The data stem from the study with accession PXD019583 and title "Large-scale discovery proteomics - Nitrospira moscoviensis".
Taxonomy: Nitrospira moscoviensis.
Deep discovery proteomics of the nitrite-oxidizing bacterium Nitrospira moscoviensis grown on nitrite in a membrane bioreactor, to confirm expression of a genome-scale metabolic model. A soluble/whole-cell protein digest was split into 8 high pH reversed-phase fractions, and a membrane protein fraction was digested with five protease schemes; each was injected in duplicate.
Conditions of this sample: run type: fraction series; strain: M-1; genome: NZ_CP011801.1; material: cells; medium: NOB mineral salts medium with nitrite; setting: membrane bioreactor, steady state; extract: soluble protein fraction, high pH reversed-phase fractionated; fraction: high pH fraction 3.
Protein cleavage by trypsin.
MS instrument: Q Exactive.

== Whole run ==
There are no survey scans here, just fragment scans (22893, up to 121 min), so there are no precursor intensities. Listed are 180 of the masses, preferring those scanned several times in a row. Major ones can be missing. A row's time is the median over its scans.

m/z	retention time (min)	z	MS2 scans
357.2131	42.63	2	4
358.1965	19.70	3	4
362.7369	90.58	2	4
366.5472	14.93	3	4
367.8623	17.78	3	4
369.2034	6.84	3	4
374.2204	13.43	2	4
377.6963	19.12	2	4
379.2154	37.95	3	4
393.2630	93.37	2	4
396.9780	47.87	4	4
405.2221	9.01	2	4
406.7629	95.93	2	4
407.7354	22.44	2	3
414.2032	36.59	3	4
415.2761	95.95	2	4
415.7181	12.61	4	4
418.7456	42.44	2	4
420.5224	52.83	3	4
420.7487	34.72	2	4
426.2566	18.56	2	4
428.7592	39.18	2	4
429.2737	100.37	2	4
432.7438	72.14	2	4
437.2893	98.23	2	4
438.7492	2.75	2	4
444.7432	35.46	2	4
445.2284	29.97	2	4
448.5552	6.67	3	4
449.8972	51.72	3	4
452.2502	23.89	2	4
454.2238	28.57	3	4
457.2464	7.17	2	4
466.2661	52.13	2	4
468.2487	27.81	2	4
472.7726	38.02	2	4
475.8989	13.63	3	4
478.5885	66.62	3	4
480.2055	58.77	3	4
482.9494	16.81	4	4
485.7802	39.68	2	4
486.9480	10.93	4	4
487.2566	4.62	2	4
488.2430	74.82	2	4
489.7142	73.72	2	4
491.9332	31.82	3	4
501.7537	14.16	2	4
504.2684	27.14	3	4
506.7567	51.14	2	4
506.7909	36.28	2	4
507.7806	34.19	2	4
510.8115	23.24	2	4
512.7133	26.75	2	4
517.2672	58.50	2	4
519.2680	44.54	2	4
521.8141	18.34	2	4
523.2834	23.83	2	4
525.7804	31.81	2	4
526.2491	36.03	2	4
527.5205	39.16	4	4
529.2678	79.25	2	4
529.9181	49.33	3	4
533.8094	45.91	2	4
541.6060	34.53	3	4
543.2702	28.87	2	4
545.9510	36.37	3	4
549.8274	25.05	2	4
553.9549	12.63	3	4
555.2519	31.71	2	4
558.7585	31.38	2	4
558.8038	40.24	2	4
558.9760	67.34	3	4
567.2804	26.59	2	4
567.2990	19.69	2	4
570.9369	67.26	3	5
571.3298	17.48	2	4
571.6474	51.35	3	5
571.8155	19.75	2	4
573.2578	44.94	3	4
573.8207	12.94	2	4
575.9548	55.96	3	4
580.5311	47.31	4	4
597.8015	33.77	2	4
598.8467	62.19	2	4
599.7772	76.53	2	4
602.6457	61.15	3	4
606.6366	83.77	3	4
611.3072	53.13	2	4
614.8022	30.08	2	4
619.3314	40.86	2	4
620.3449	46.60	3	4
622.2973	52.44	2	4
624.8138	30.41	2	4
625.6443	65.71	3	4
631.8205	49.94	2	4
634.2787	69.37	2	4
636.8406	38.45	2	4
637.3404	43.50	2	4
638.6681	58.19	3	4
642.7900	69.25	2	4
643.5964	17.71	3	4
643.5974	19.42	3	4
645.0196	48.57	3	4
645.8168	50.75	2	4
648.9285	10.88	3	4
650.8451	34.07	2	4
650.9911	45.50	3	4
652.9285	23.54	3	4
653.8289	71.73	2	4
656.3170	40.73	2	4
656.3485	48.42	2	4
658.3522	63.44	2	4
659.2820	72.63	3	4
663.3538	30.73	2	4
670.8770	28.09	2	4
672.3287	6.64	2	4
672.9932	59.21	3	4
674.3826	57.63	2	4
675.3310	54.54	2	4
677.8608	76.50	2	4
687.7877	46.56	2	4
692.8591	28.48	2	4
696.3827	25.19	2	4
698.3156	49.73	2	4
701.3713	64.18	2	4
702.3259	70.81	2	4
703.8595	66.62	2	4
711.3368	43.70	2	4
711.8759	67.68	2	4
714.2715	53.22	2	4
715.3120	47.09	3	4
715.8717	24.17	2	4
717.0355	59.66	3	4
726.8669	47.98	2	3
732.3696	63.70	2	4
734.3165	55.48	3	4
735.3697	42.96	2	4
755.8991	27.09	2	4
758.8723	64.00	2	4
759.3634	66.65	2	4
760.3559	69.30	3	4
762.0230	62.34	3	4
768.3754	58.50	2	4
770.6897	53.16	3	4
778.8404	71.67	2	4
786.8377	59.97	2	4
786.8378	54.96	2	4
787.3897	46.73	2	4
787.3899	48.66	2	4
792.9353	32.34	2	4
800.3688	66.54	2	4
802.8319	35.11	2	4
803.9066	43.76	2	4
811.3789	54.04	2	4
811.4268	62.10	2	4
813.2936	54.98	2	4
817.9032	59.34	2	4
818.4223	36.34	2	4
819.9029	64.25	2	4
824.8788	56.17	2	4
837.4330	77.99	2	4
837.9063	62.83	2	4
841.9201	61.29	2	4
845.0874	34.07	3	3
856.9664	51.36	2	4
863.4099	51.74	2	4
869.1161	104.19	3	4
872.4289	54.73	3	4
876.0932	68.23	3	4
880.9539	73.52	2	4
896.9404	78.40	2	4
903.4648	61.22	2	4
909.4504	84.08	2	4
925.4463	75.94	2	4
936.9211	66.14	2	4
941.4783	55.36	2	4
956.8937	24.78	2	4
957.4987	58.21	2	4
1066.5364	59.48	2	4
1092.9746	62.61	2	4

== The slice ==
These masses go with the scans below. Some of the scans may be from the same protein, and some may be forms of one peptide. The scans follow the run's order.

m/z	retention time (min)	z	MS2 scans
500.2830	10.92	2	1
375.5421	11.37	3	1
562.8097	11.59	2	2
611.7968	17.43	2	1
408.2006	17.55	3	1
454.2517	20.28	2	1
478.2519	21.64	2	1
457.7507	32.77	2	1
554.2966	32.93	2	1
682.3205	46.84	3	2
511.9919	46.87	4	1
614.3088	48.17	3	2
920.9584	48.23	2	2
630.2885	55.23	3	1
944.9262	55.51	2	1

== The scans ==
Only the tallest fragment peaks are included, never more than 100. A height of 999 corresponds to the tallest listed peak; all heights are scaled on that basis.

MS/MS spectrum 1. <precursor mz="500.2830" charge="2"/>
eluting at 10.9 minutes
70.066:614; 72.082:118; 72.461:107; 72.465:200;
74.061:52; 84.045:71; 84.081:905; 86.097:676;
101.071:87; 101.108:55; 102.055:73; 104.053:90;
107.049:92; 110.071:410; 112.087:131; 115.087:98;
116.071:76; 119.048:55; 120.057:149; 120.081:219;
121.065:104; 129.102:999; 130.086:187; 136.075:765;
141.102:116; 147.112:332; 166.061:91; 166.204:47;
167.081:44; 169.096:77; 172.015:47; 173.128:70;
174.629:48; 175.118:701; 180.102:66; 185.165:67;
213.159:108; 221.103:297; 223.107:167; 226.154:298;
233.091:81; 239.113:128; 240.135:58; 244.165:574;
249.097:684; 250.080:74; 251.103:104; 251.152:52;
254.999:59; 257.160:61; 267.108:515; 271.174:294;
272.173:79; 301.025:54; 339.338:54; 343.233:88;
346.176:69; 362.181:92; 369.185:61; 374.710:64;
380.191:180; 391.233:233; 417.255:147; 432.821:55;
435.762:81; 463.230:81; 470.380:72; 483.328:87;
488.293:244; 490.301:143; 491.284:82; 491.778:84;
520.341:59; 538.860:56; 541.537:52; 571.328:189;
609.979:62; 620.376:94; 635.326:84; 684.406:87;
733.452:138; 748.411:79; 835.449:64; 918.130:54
Ions assigned:
y1 +K 147.112
y2 +P 244.165
y3 +F 391.233
y5 +TK 620.376
y6 +L 733.452
y7++ +H 435.762
b2 +EH 267.108
b3 +L 380.191
y1-H2O 129.102
y1-NH3 130.086
y2-H2O 226.154
b2-H2O 249.097
b3-H2O 362.181
b4-H2O 463.230
b7-H2O 835.449
a1 102.055
a2 239.113
internal LTK 343.233
internal LTKF 490.301
Imm-P 70.066
Imm-T 74.061
Imm-E-H2O 84.045
Imm-K-NH3 84.081
Imm-L/I 86.097
Imm-K 101.108
Imm-H 110.071
Imm-F 120.081
Candidate: EHLTKFPK
Confidence: 0.99

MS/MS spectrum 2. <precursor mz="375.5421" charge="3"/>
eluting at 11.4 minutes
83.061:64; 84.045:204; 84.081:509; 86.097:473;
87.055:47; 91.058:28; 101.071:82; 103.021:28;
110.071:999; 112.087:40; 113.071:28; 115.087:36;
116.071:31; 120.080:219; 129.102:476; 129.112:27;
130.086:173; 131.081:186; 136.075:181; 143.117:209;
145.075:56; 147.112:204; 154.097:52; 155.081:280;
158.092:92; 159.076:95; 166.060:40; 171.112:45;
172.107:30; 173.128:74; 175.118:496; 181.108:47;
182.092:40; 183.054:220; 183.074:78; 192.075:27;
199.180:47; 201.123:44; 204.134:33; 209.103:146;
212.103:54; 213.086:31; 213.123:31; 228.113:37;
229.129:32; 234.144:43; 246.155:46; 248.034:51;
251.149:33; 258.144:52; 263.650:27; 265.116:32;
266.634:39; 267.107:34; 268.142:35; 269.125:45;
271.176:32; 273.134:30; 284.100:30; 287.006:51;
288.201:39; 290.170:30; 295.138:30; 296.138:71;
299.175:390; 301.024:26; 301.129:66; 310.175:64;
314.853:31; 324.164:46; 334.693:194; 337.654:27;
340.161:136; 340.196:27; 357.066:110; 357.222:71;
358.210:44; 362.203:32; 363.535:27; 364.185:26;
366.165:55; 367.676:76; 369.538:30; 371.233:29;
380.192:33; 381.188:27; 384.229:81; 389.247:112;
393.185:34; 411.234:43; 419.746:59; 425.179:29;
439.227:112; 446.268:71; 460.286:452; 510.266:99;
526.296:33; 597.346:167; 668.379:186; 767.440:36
Ions assigned:
y1 +R 175.118
y2 +L 288.201
y3 +T 389.247
y4 +A 460.286
y5 +H 597.346
y5++ 299.175
y6 +A 668.379
y6++ 334.693
y7 +V 767.440
y7++ 384.229
y8++ +A 419.746
y1-NH3 158.092
y2-NH3 271.176
y5-H2O++ 290.170
y8-NH3++ 411.234
b2-H2O 182.092
b2-NH3 183.074
b3-H2O 269.125
b4-H2O 340.161
b5-H2O 439.227
b6-H2O 510.266
b7-H2O++ 324.164
a1 101.071
a2 172.107
p-H2O+++ 369.538
internal AS-CO 131.081
internal AV-CO 143.117
internal AS 159.076
internal AV 171.112
internal AH-CO 181.108
internal AH 209.103
internal SAV 258.144
internal AHAT 381.188
Imm-Q-NH3 84.045
Imm-L/I 86.097
Imm-H 110.071
Imm-R-NH3 112.087
Imm-R 129.112
Candidate: QASAVAHATLR
Confidence: 0.99

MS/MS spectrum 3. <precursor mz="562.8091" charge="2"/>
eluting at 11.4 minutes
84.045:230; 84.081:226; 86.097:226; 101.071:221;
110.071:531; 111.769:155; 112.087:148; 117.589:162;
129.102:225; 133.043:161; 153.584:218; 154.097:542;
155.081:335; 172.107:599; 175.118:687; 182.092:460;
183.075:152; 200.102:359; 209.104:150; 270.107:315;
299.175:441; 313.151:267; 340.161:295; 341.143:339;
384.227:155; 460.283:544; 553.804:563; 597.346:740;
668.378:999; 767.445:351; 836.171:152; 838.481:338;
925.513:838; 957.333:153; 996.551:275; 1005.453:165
Same neutral mass as scan 2, at another charge and at about the same time. Shared peaks include that scan's y1, y4, y5, y5++, y6, y7 and y7++.
Ions assigned:
y1 +R 175.118
y4 +ATL 460.283
y5 +H 597.346
y5++ 299.175
y6 +A 668.378
y7 +V 767.445
y7++ 384.227
y8 +A 838.481
y9 +S 925.513
y10 +A 996.551
b2 +QA 200.102
b2-H2O 182.092
b2-NH3 183.075
b3-NH3 270.107
b4-H2O 340.161
b4-NH3 341.143
a1 101.071
a2 172.107
p-H2O++ 553.804
internal AH 209.104
Imm-Q-NH3 84.045
Imm-L/I 86.097
Imm-H 110.071
Imm-R-NH3 112.087
Candidate: QASAVAHATLR
Confidence: 0.99

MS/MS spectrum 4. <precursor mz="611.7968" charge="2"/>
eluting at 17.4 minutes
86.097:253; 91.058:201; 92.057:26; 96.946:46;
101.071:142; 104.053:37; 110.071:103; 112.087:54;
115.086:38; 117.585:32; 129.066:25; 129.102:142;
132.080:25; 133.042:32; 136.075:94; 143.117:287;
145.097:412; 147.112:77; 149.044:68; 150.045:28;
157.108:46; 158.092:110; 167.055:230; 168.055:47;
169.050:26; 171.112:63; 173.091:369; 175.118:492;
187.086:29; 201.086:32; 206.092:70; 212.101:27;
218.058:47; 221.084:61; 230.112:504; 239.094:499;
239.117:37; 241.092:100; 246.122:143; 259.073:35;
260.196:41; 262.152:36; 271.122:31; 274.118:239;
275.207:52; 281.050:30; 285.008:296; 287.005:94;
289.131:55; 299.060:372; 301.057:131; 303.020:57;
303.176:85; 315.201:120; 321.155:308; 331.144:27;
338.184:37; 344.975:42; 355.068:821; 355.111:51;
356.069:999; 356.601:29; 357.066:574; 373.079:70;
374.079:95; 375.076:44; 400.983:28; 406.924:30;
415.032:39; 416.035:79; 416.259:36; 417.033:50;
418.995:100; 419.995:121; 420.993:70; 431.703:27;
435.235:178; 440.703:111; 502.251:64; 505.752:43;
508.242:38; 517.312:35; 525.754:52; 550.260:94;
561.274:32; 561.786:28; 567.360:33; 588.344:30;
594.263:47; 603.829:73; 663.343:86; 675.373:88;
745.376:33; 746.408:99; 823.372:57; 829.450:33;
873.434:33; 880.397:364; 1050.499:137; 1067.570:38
Ions assigned:
y1 +K 147.112
y2 +K 275.207
y3 +C[Carbamidomethyl] 435.235
y4 +D 550.260
y5 +I 663.343
y6 +C[Carbamidomethyl] 823.372
y7 +G 880.397
y7++ 440.703
y9 +GI 1050.499
y9++ 525.754
y10++ +A 561.274
b2 +TA 173.091
b3 +G 230.112
y1-H2O 129.102
b3-H2O 212.101
a2 145.097
internal IGC[Carbamidomethyl] 331.144
Imm-L/I 86.097
Imm-C(cam) 133.042
Candidate: TAGIGC[Carbamidomethyl]IDC[Carbamidomethyl]KK
Confidence: 0.99

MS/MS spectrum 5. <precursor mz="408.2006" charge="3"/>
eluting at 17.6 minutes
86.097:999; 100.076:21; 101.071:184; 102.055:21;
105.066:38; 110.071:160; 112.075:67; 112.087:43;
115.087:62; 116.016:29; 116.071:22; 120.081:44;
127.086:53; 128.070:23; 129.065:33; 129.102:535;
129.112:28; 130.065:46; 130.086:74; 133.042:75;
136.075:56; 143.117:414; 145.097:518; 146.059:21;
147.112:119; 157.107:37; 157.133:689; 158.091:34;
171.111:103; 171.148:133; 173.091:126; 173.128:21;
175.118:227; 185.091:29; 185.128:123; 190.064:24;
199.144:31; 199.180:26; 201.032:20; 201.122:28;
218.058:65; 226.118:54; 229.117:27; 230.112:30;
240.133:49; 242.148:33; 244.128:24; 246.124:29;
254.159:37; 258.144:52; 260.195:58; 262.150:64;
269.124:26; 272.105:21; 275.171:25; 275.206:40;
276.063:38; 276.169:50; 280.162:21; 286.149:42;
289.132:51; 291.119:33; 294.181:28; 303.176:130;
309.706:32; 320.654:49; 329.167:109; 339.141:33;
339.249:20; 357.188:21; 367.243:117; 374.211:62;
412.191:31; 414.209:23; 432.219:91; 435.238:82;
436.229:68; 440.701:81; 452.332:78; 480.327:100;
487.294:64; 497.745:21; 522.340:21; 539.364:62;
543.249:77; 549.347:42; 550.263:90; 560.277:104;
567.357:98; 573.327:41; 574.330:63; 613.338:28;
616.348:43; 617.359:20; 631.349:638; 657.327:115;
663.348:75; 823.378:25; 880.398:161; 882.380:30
The same neutral mass as scan 4, at another charge and at about the same time. The peaks in common include scan 4's y1, y2, y3, y4, y5, y6, y7 and y7++.
Ions assigned:
y1 +K 147.112
y2 +K 275.206
y3 +C[Carbamidomethyl] 435.238
y4 +D 550.263
y5 +I 663.348
y6 +C[Carbamidomethyl] 823.378
y6++ 412.191
y7 +G 880.398
y7++ 440.701
b2 +TA 173.091
b3 +G 230.112
y1-H2O 129.102
y1-NH3 130.086
a2 145.097
internal AGI 242.148
Imm-L/I 86.097
Imm-C(cam) 133.042
Candidate: TAGIGC[Carbamidomethyl]IDC[Carbamidomethyl]KK
Confidence: 0.99
Probably co-isolated: RPLLSPQEQR (3+, m/z 408.56): y1 175.118, b2 254.159, y2 303.176, b3 367.243, y3 432.219, b4 480.327, y4 560.277, b5 567.357, y5 657.327

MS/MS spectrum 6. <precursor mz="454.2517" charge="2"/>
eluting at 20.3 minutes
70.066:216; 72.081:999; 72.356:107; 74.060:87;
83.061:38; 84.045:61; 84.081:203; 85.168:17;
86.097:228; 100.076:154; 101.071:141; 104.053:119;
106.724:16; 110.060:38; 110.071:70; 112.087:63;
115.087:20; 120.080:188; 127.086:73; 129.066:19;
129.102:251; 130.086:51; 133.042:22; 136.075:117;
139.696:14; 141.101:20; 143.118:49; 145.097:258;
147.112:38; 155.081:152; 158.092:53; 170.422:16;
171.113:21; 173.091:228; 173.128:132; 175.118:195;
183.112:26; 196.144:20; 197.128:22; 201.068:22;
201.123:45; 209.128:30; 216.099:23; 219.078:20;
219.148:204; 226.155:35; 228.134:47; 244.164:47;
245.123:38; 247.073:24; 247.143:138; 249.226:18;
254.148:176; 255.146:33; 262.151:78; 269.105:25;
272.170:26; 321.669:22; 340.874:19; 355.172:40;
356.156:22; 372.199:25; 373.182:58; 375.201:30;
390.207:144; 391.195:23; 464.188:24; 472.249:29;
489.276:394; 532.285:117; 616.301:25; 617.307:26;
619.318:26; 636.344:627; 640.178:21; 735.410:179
Ions assigned:
y1 +R 175.118
y2 +S 262.151
y3 +Q 390.207
y4 +V 489.276
y5 +F 636.344
y6 +V 735.410
b2 +AT 173.091
y1-NH3 158.092
y2-NH3 245.123
y3-H2O 372.199
y3-NH3 373.182
y4-NH3 472.249
y5-NH3 619.318
b2-H2O 155.081
b3-H2O 254.148
a2 145.097
a3 244.164
internal TV-CO 173.128
internal TV-H2O 183.112
internal TV 201.123
internal QS 216.099
internal VF-CO 219.148
internal VQ 228.134
internal VF 247.143
internal FVQ 375.201
Imm-V 72.081
Imm-T 74.060
Imm-Q-NH3 84.045
Imm-Q 101.071
Imm-R-NH3 112.087
Imm-F 120.080
Candidate: ATVFVQSR
Confidence: 0.99

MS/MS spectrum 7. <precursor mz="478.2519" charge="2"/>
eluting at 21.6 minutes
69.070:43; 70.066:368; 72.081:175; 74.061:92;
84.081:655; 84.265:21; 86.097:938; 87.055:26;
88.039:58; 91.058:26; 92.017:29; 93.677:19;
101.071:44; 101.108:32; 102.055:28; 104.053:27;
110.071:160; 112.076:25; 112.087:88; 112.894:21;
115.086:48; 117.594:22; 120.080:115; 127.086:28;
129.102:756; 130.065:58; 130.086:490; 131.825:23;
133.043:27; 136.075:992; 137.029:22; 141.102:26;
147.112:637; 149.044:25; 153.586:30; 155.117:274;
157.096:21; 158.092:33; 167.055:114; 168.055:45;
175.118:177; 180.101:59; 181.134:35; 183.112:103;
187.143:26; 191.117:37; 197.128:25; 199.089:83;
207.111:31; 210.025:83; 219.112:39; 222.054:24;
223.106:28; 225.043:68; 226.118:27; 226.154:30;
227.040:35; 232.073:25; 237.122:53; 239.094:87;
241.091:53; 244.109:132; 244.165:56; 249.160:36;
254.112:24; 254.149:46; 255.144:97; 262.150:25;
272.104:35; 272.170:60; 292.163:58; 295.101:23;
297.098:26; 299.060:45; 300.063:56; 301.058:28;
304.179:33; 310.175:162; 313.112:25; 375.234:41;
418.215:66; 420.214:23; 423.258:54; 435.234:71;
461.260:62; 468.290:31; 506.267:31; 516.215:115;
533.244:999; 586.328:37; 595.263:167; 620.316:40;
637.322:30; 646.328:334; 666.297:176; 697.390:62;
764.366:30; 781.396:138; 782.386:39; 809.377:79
Ions assigned:
y1 +K 147.112
y2 +Y 310.175
y3 +L 423.258
b2 +RF 304.179
b3 +N 418.215
b4 +D 533.244
b5 +L 646.328
y1-H2O 129.102
y1-NH3 130.086
y2-H2O 292.163
b4-NH3 516.215
Imm-K-NH3 84.081
Imm-L/I 86.097
Imm-N 87.055
Imm-D 88.039
Imm-K 101.108
Imm-R-NH3 112.087
Imm-F 120.080
Imm-Y 136.075
Candidate: RFNDLYK
Confidence: 0.95

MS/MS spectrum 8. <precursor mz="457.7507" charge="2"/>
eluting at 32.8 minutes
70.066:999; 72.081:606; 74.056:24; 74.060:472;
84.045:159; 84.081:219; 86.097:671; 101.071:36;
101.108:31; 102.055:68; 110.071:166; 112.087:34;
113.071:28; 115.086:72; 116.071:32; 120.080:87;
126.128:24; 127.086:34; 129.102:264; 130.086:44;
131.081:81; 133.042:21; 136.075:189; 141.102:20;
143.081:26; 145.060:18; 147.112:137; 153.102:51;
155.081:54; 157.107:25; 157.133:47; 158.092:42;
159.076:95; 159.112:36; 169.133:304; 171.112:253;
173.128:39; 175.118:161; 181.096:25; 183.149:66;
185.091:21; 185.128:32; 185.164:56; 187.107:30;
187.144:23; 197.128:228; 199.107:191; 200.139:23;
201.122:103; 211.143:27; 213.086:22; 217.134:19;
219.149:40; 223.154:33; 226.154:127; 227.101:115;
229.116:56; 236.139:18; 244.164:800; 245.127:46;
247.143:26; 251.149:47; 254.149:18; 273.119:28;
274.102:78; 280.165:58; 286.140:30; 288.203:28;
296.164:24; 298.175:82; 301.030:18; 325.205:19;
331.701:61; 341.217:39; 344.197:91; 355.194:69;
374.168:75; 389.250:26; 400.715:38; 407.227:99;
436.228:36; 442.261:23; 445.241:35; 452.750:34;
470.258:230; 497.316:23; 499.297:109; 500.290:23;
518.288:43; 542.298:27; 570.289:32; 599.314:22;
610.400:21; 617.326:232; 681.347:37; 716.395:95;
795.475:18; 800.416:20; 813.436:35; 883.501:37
Ions assigned:
y1 +K 147.112
y2 +P 244.164
y4 +PE 470.258
y5 +F 617.326
y6 +V 716.395
y7++ +P 407.227
b2 +TP 199.107
b3 +V 298.175
b4 +F 445.241
b5 +P 542.298
y1-H2O 129.102
y1-NH3 130.086
y2-H2O 226.154
y3-H2O 355.194
y5-H2O 599.314
b2-H2O 181.096
b3-H2O 280.165
a1 74.060
a2 171.112
internal PV-CO 169.133
internal PV 197.128
internal FP-CO 217.134
internal VF-CO 219.149
internal PE 227.101
internal FP 245.127
internal VF 247.143
internal PVF 344.197
internal FPE 374.168
internal PVFPE 570.289
Imm-P 70.066
Imm-V 72.081
Imm-E-H2O 84.045
Imm-K-NH3 84.081
Imm-K 101.108
Imm-E 102.055
Imm-F 120.080
Candidate: TPVFPEPK
Confidence: 0.99
Probably co-isolated: TGDIVSGQIRPPK (3+, m/z 456.59): b2 159.076, b3 274.102, y3 341.217, y4 497.316, y5 610.400, y7 795.475

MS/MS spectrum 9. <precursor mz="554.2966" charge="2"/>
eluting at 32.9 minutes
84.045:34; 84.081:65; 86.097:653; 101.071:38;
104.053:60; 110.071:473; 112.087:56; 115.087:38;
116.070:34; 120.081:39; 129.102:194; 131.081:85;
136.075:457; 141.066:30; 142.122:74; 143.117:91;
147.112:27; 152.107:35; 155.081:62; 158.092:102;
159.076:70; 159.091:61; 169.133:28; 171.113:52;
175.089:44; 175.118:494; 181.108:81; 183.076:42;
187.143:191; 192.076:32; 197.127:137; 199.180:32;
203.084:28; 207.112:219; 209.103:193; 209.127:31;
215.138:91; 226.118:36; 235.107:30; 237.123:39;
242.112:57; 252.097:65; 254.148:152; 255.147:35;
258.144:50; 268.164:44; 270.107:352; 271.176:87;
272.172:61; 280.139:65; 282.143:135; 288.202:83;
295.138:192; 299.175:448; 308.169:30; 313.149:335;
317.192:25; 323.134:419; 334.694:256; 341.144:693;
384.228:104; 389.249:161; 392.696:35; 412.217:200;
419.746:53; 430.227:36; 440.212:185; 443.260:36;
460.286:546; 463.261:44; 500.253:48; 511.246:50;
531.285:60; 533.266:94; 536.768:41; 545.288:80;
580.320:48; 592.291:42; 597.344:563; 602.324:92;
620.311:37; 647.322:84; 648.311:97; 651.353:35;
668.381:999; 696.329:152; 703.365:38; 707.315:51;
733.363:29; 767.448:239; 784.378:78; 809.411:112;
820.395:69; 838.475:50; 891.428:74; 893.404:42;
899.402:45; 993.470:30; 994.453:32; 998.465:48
Against scan 3, this peptide measures about 17.02 Da lighter. Shared peaks include that scan's y1, y4, y5, y5++, y6, y7 and y7++. Shifted by that mass: scan 3's b2 to 183.076.
Ions assigned:
y1 +R 175.118
y2 +L 288.202
y3 +T 389.249
y4 +A 460.286
y5 +H 597.344
y5++ 299.175
y6 +A 668.381
y6++ 334.694
y7 +V 767.448
y7++ 384.228
y8++ +A 419.746
y9++ +S 463.261
b2 +[Gln->pyro-Glu]-QA 183.076
b3 +S 270.107
b4 +A 341.144
b5 +V 440.212
b6 +A 511.246
b7 +H 648.311
b9 +AT 820.395
y1-NH3 158.092
y2-NH3 271.176
y4-NH3 443.260
y5-NH3 580.320
y6-NH3 651.353
b3-H2O 252.097
b4-H2O 323.134
a1 84.045
a2 155.081
a3 242.112
a4 313.149
a5 412.217
a7 620.311
p-H2O++ 545.288
internal AS-CO 131.081
internal AS-H2O 141.066
internal AV-CO 143.117
internal AS 159.076
internal AV 171.113
internal AH-CO 181.108
internal TL-CO 187.143
internal TL-H2O 197.127
internal AH 209.103
internal TL 215.138
internal SAV 258.144
internal AHA 280.139
internal VAH 308.169
Imm-L/I 86.097
Imm-Q 101.071
Imm-H 110.071
Imm-R-NH3 112.087
Candidate: [Gln->pyro-Glu]-QASAVAHATLR
Confidence: 0.99
Probably co-isolated: AYSDKVVDHFNNPR (3+, m/z 554.60): b2 235.107, y2 272.172, y4 500.253, y5 647.322, y6 784.378, y7 899.402

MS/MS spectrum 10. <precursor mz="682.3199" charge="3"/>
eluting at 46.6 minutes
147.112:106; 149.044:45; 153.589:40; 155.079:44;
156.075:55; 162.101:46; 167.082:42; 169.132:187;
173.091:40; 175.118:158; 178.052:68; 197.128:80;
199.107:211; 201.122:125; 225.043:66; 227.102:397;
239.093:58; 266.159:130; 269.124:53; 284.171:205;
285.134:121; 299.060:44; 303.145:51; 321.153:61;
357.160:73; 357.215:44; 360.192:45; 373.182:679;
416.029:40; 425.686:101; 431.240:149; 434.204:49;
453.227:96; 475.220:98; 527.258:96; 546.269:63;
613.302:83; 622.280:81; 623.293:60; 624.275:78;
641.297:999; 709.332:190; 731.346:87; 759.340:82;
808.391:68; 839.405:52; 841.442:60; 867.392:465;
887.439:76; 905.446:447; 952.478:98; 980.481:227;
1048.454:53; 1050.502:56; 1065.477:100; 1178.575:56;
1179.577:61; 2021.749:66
Ions assigned:
y1 +K 147.112
y2 +H 284.171
y3 +F 431.240
y4 +D 546.269
y5 +Y 709.332
y6 +V 808.391
y7 +P 905.446
y7++ 453.227
y8 +C[Carbamidomethyl] 1065.477
y9 +L 1178.575
b3 +RTD 373.182
b5 +PG 527.258
b6 +N 641.297
b6++ 321.153
b8 +PE 867.392
b8++ 434.204
b9 +L 980.481
y2-H2O 266.159
y7-H2O 887.439
y8-NH3 1048.454
b6-H2O 623.293
b6-NH3 624.275
b8-NH3++ 425.686
a6 613.302
a9 952.478
internal PG 155.079
internal PV-CO 169.132
internal PV 197.128
internal PE-CO 199.107
internal PE 227.102
internal PGN 269.124
internal FH 285.134
internal C[Carbamidomethyl]PV 357.160
internal PVY 360.192
internal PVYD 475.220
internal PVYDFH 759.340
y9 iso1 1179.577
Candidate: RTDPGNPELC[Carbamidomethyl]PVYDFHK
Confidence: 0.99

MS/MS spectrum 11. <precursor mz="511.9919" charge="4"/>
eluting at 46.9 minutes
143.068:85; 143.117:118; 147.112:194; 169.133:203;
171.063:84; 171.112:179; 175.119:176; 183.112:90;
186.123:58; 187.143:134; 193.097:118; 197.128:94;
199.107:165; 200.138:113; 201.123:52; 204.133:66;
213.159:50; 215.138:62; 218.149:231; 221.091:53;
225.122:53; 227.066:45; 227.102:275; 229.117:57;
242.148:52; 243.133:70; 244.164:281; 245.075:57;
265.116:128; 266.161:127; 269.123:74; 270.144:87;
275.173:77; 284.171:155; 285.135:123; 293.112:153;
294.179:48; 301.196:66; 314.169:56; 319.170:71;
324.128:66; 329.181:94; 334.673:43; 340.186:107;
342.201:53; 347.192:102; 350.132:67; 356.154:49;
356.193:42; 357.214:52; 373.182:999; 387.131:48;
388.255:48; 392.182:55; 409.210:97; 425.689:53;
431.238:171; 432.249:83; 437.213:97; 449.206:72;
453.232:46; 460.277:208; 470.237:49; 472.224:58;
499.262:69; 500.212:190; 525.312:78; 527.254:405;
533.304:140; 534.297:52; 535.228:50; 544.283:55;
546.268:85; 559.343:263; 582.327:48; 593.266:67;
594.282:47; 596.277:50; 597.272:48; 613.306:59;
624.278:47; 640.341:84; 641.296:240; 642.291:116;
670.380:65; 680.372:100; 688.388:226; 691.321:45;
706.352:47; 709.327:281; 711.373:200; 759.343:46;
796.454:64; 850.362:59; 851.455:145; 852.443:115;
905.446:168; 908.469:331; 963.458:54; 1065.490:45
Same neutral mass as scan 10, in a different charge state and at about the same time. Recurring here: that scan's y1, y2, y3, y4, y5, y7, y7++ and y8.
Ions assigned:
y1 +K 147.112
y2 +H 284.171
y3 +F 431.238
y4 +D 546.268
y5 +Y 709.327
y7 +PV 905.446
y7++ 453.232
y8 +C[Carbamidomethyl] 1065.490
b3 +RTD 373.182
b4 +P 470.237
b5 +G 527.254
b6 +N 641.296
y2-H2O 266.161
y5-H2O 691.321
b3-NH3 356.154
b6-NH3 624.278
b8-NH3 850.362
b8-NH3++ 425.689
b9-NH3 963.458
a5 499.262
a6 613.306
internal PGN 269.123
internal PEL 340.186
internal PELC[Carbamidomethyl] 500.212
internal PELC[Carbamidomethyl]P 597.272
internal PVYDFH 759.343
Candidate: RTDPGNPELC[Carbamidomethyl]PVYDFHK
Confidence: 0.99

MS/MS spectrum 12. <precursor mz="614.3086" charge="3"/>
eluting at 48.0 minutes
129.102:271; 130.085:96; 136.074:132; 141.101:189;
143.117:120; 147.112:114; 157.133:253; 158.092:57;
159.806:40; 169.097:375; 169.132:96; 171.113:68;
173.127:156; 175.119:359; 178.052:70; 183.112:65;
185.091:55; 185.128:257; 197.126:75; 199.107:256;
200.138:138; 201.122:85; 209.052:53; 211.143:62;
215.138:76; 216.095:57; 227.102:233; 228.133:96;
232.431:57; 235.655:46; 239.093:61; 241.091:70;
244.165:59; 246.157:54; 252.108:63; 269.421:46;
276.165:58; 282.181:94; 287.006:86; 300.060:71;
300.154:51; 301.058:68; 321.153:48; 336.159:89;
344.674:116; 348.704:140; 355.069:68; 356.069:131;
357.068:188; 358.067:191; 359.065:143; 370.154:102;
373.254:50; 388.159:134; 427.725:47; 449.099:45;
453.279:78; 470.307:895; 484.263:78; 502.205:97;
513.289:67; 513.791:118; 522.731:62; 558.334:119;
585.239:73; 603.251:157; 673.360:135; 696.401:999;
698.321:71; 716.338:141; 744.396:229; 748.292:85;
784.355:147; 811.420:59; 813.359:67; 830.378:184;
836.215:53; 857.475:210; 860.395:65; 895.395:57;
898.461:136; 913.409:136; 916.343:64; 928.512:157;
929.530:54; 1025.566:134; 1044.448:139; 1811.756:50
Ions assigned:
y1 +R 175.119
y3 +VV 373.254
y4 +P 470.307
y4++ 235.655
y6 +PE 696.401
y6++ 348.704
y8 +SD 898.461
b3 +SYH 388.159
b4 +N 502.205
b5 +T 603.251
b6 +I 716.338
b7 +N 830.378
y1-NH3 158.092
y4-NH3 453.279
b3-H2O 370.154
b5-H2O 585.239
b6-H2O 698.321
Imm-Y 136.074
Candidate: SYHNTINLSDPEPVVR
Confidence: 0.99

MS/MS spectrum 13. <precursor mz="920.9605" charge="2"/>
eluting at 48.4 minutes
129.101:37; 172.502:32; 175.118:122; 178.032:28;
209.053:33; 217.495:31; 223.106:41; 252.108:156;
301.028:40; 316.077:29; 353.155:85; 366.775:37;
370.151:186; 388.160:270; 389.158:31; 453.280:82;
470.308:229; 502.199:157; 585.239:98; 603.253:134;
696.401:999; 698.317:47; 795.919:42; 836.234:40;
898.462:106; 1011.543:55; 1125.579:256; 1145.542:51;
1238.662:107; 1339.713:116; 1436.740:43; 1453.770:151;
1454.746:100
The same neutral mass as scan 12, in a different charge state and at about the same time. Shared peaks include that scan's b3, b4, b5, y1, y4, y6 and y8.
Ions assigned:
y1 +R 175.118
y4 +PVV 470.308
y6 +PE 696.401
y8 +SD 898.462
y9 +L 1011.543
y10 +N 1125.579
y11 +I 1238.662
y12 +T 1339.713
y13 +N 1453.770
y14++ +H 795.919
b3 +SYH 388.160
b4 +N 502.199
b5 +T 603.253
b10 1145.542
y4-NH3 453.280
y13-NH3 1436.740
b3-H2O 370.151
b5-H2O 585.239
b6-H2O 698.317
a2 223.106
internal HN 252.108
internal HNT 353.155
Candidate: SYHNTINLSDPEPVVR
Confidence: 0.99

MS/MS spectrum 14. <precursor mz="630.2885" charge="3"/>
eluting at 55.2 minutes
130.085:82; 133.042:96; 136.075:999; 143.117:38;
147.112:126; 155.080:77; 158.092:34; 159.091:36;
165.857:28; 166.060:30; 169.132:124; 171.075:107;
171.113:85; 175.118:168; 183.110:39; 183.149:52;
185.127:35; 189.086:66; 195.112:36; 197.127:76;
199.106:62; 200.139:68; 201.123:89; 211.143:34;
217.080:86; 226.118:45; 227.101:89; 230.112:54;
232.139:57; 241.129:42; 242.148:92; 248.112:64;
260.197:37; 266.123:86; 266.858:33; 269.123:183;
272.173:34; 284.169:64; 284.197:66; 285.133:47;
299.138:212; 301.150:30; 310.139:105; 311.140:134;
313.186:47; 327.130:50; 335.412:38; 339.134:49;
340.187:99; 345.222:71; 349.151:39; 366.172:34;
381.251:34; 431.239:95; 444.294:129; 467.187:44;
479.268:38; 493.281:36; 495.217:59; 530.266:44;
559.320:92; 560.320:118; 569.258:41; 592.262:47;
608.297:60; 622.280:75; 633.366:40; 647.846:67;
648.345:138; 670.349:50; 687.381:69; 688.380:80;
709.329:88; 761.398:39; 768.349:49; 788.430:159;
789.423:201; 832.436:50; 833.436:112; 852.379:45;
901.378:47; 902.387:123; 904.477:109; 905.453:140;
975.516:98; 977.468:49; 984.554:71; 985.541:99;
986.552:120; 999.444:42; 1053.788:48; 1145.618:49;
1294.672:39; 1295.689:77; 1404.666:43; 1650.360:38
Compared with scan 10, this peptide measures about 156.09 Da lighter. The peaks in common include that scan's y1, y2, y3, y5 and y7. Moved by the same mass: that scan's b3 to 217.080 (b2 here).
Ions assigned:
y1 +K 147.112
y2 +H 284.169
y3 +F 431.239
y5 +YD 709.329
y7 +PV 905.453
y11 1404.666
b2 +TD 217.080
y1-NH3 130.085
b5-H2O 467.187
a2 189.086
internal PGN 269.123
internal PEL 340.187
internal PGNPE 495.217
Imm-C(cam) 133.042
Imm-Y 136.075
Candidate: TDPGNPELC[Carbamidomethyl]PVYDFHK
Confidence: 0.90

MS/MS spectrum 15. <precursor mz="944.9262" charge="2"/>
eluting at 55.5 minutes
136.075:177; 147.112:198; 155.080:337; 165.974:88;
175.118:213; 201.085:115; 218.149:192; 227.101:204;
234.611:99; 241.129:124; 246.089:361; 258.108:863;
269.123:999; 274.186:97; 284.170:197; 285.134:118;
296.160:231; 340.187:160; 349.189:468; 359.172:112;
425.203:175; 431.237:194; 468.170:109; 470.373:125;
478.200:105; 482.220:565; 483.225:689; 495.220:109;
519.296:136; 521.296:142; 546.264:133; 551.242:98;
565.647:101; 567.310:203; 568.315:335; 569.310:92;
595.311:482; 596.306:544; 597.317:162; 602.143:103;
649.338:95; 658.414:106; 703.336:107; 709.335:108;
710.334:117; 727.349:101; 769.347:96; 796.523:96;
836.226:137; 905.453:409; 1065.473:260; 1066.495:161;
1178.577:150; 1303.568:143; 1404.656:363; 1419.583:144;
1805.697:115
The same neutral mass as scan 14, at another charge and at about the same time. The peaks in common include scan 14's y1, y2, y3, y5, y7 and y11.
Ions assigned:
y1 +K 147.112
y2 +H 284.170
y3 +F 431.237
y4 +D 546.264
y5 +Y 709.335
y7 +PV 905.453
y8 +C[Carbamidomethyl] 1065.473
y11 +PEL 1404.656
b5-NH3 468.170
Imm-Y 136.075
Candidate: TDPGNPELC[Carbamidomethyl]PVYDFHK
Confidence: 0.99

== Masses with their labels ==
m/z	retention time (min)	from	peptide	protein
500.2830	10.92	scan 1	EHLTKFPK	trpS
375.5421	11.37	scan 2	QASAVAHATLR	trpS
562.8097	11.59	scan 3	QASAVAHATLR	trpS
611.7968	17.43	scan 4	TAGIGC[Carbamidomethyl]IDC[Carbamidomethyl]KK	trpS
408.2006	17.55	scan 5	TAGIGC[Carbamidomethyl]IDC[Carbamidomethyl]KK	trpS
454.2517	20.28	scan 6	ATVFVQSR	trpS
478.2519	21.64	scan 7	RFNDLYK	trpS
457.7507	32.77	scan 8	TPVFPEPK	trpS
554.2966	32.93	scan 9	[Gln->pyro-Glu]-QASAVAHATLR	trpS
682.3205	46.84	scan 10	RTDPGNPELC[Carbamidomethyl]PVYDFHK	trpS
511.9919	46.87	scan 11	RTDPGNPELC[Carbamidomethyl]PVYDFHK	trpS
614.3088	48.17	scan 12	SYHNTINLSDPEPVVR	trpS
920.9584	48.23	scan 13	SYHNTINLSDPEPVVR	trpS
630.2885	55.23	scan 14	TDPGNPELC[Carbamidomethyl]PVYDFHK	trpS
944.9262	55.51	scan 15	TDPGNPELC[Carbamidomethyl]PVYDFHK	trpS

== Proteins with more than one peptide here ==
- Scans 1, 2, 3, 4, 5, 6, 7, 8, 9, 10, 11, 12, 13, 14 and 15: 9 peptides of Tryptophan--tRNA ligase (trpS, A0A0K2GHJ2). These scans cover residues 80-87, 168-190, 202-217, 232-248, 265-275 and 312-322 of its 330 residues.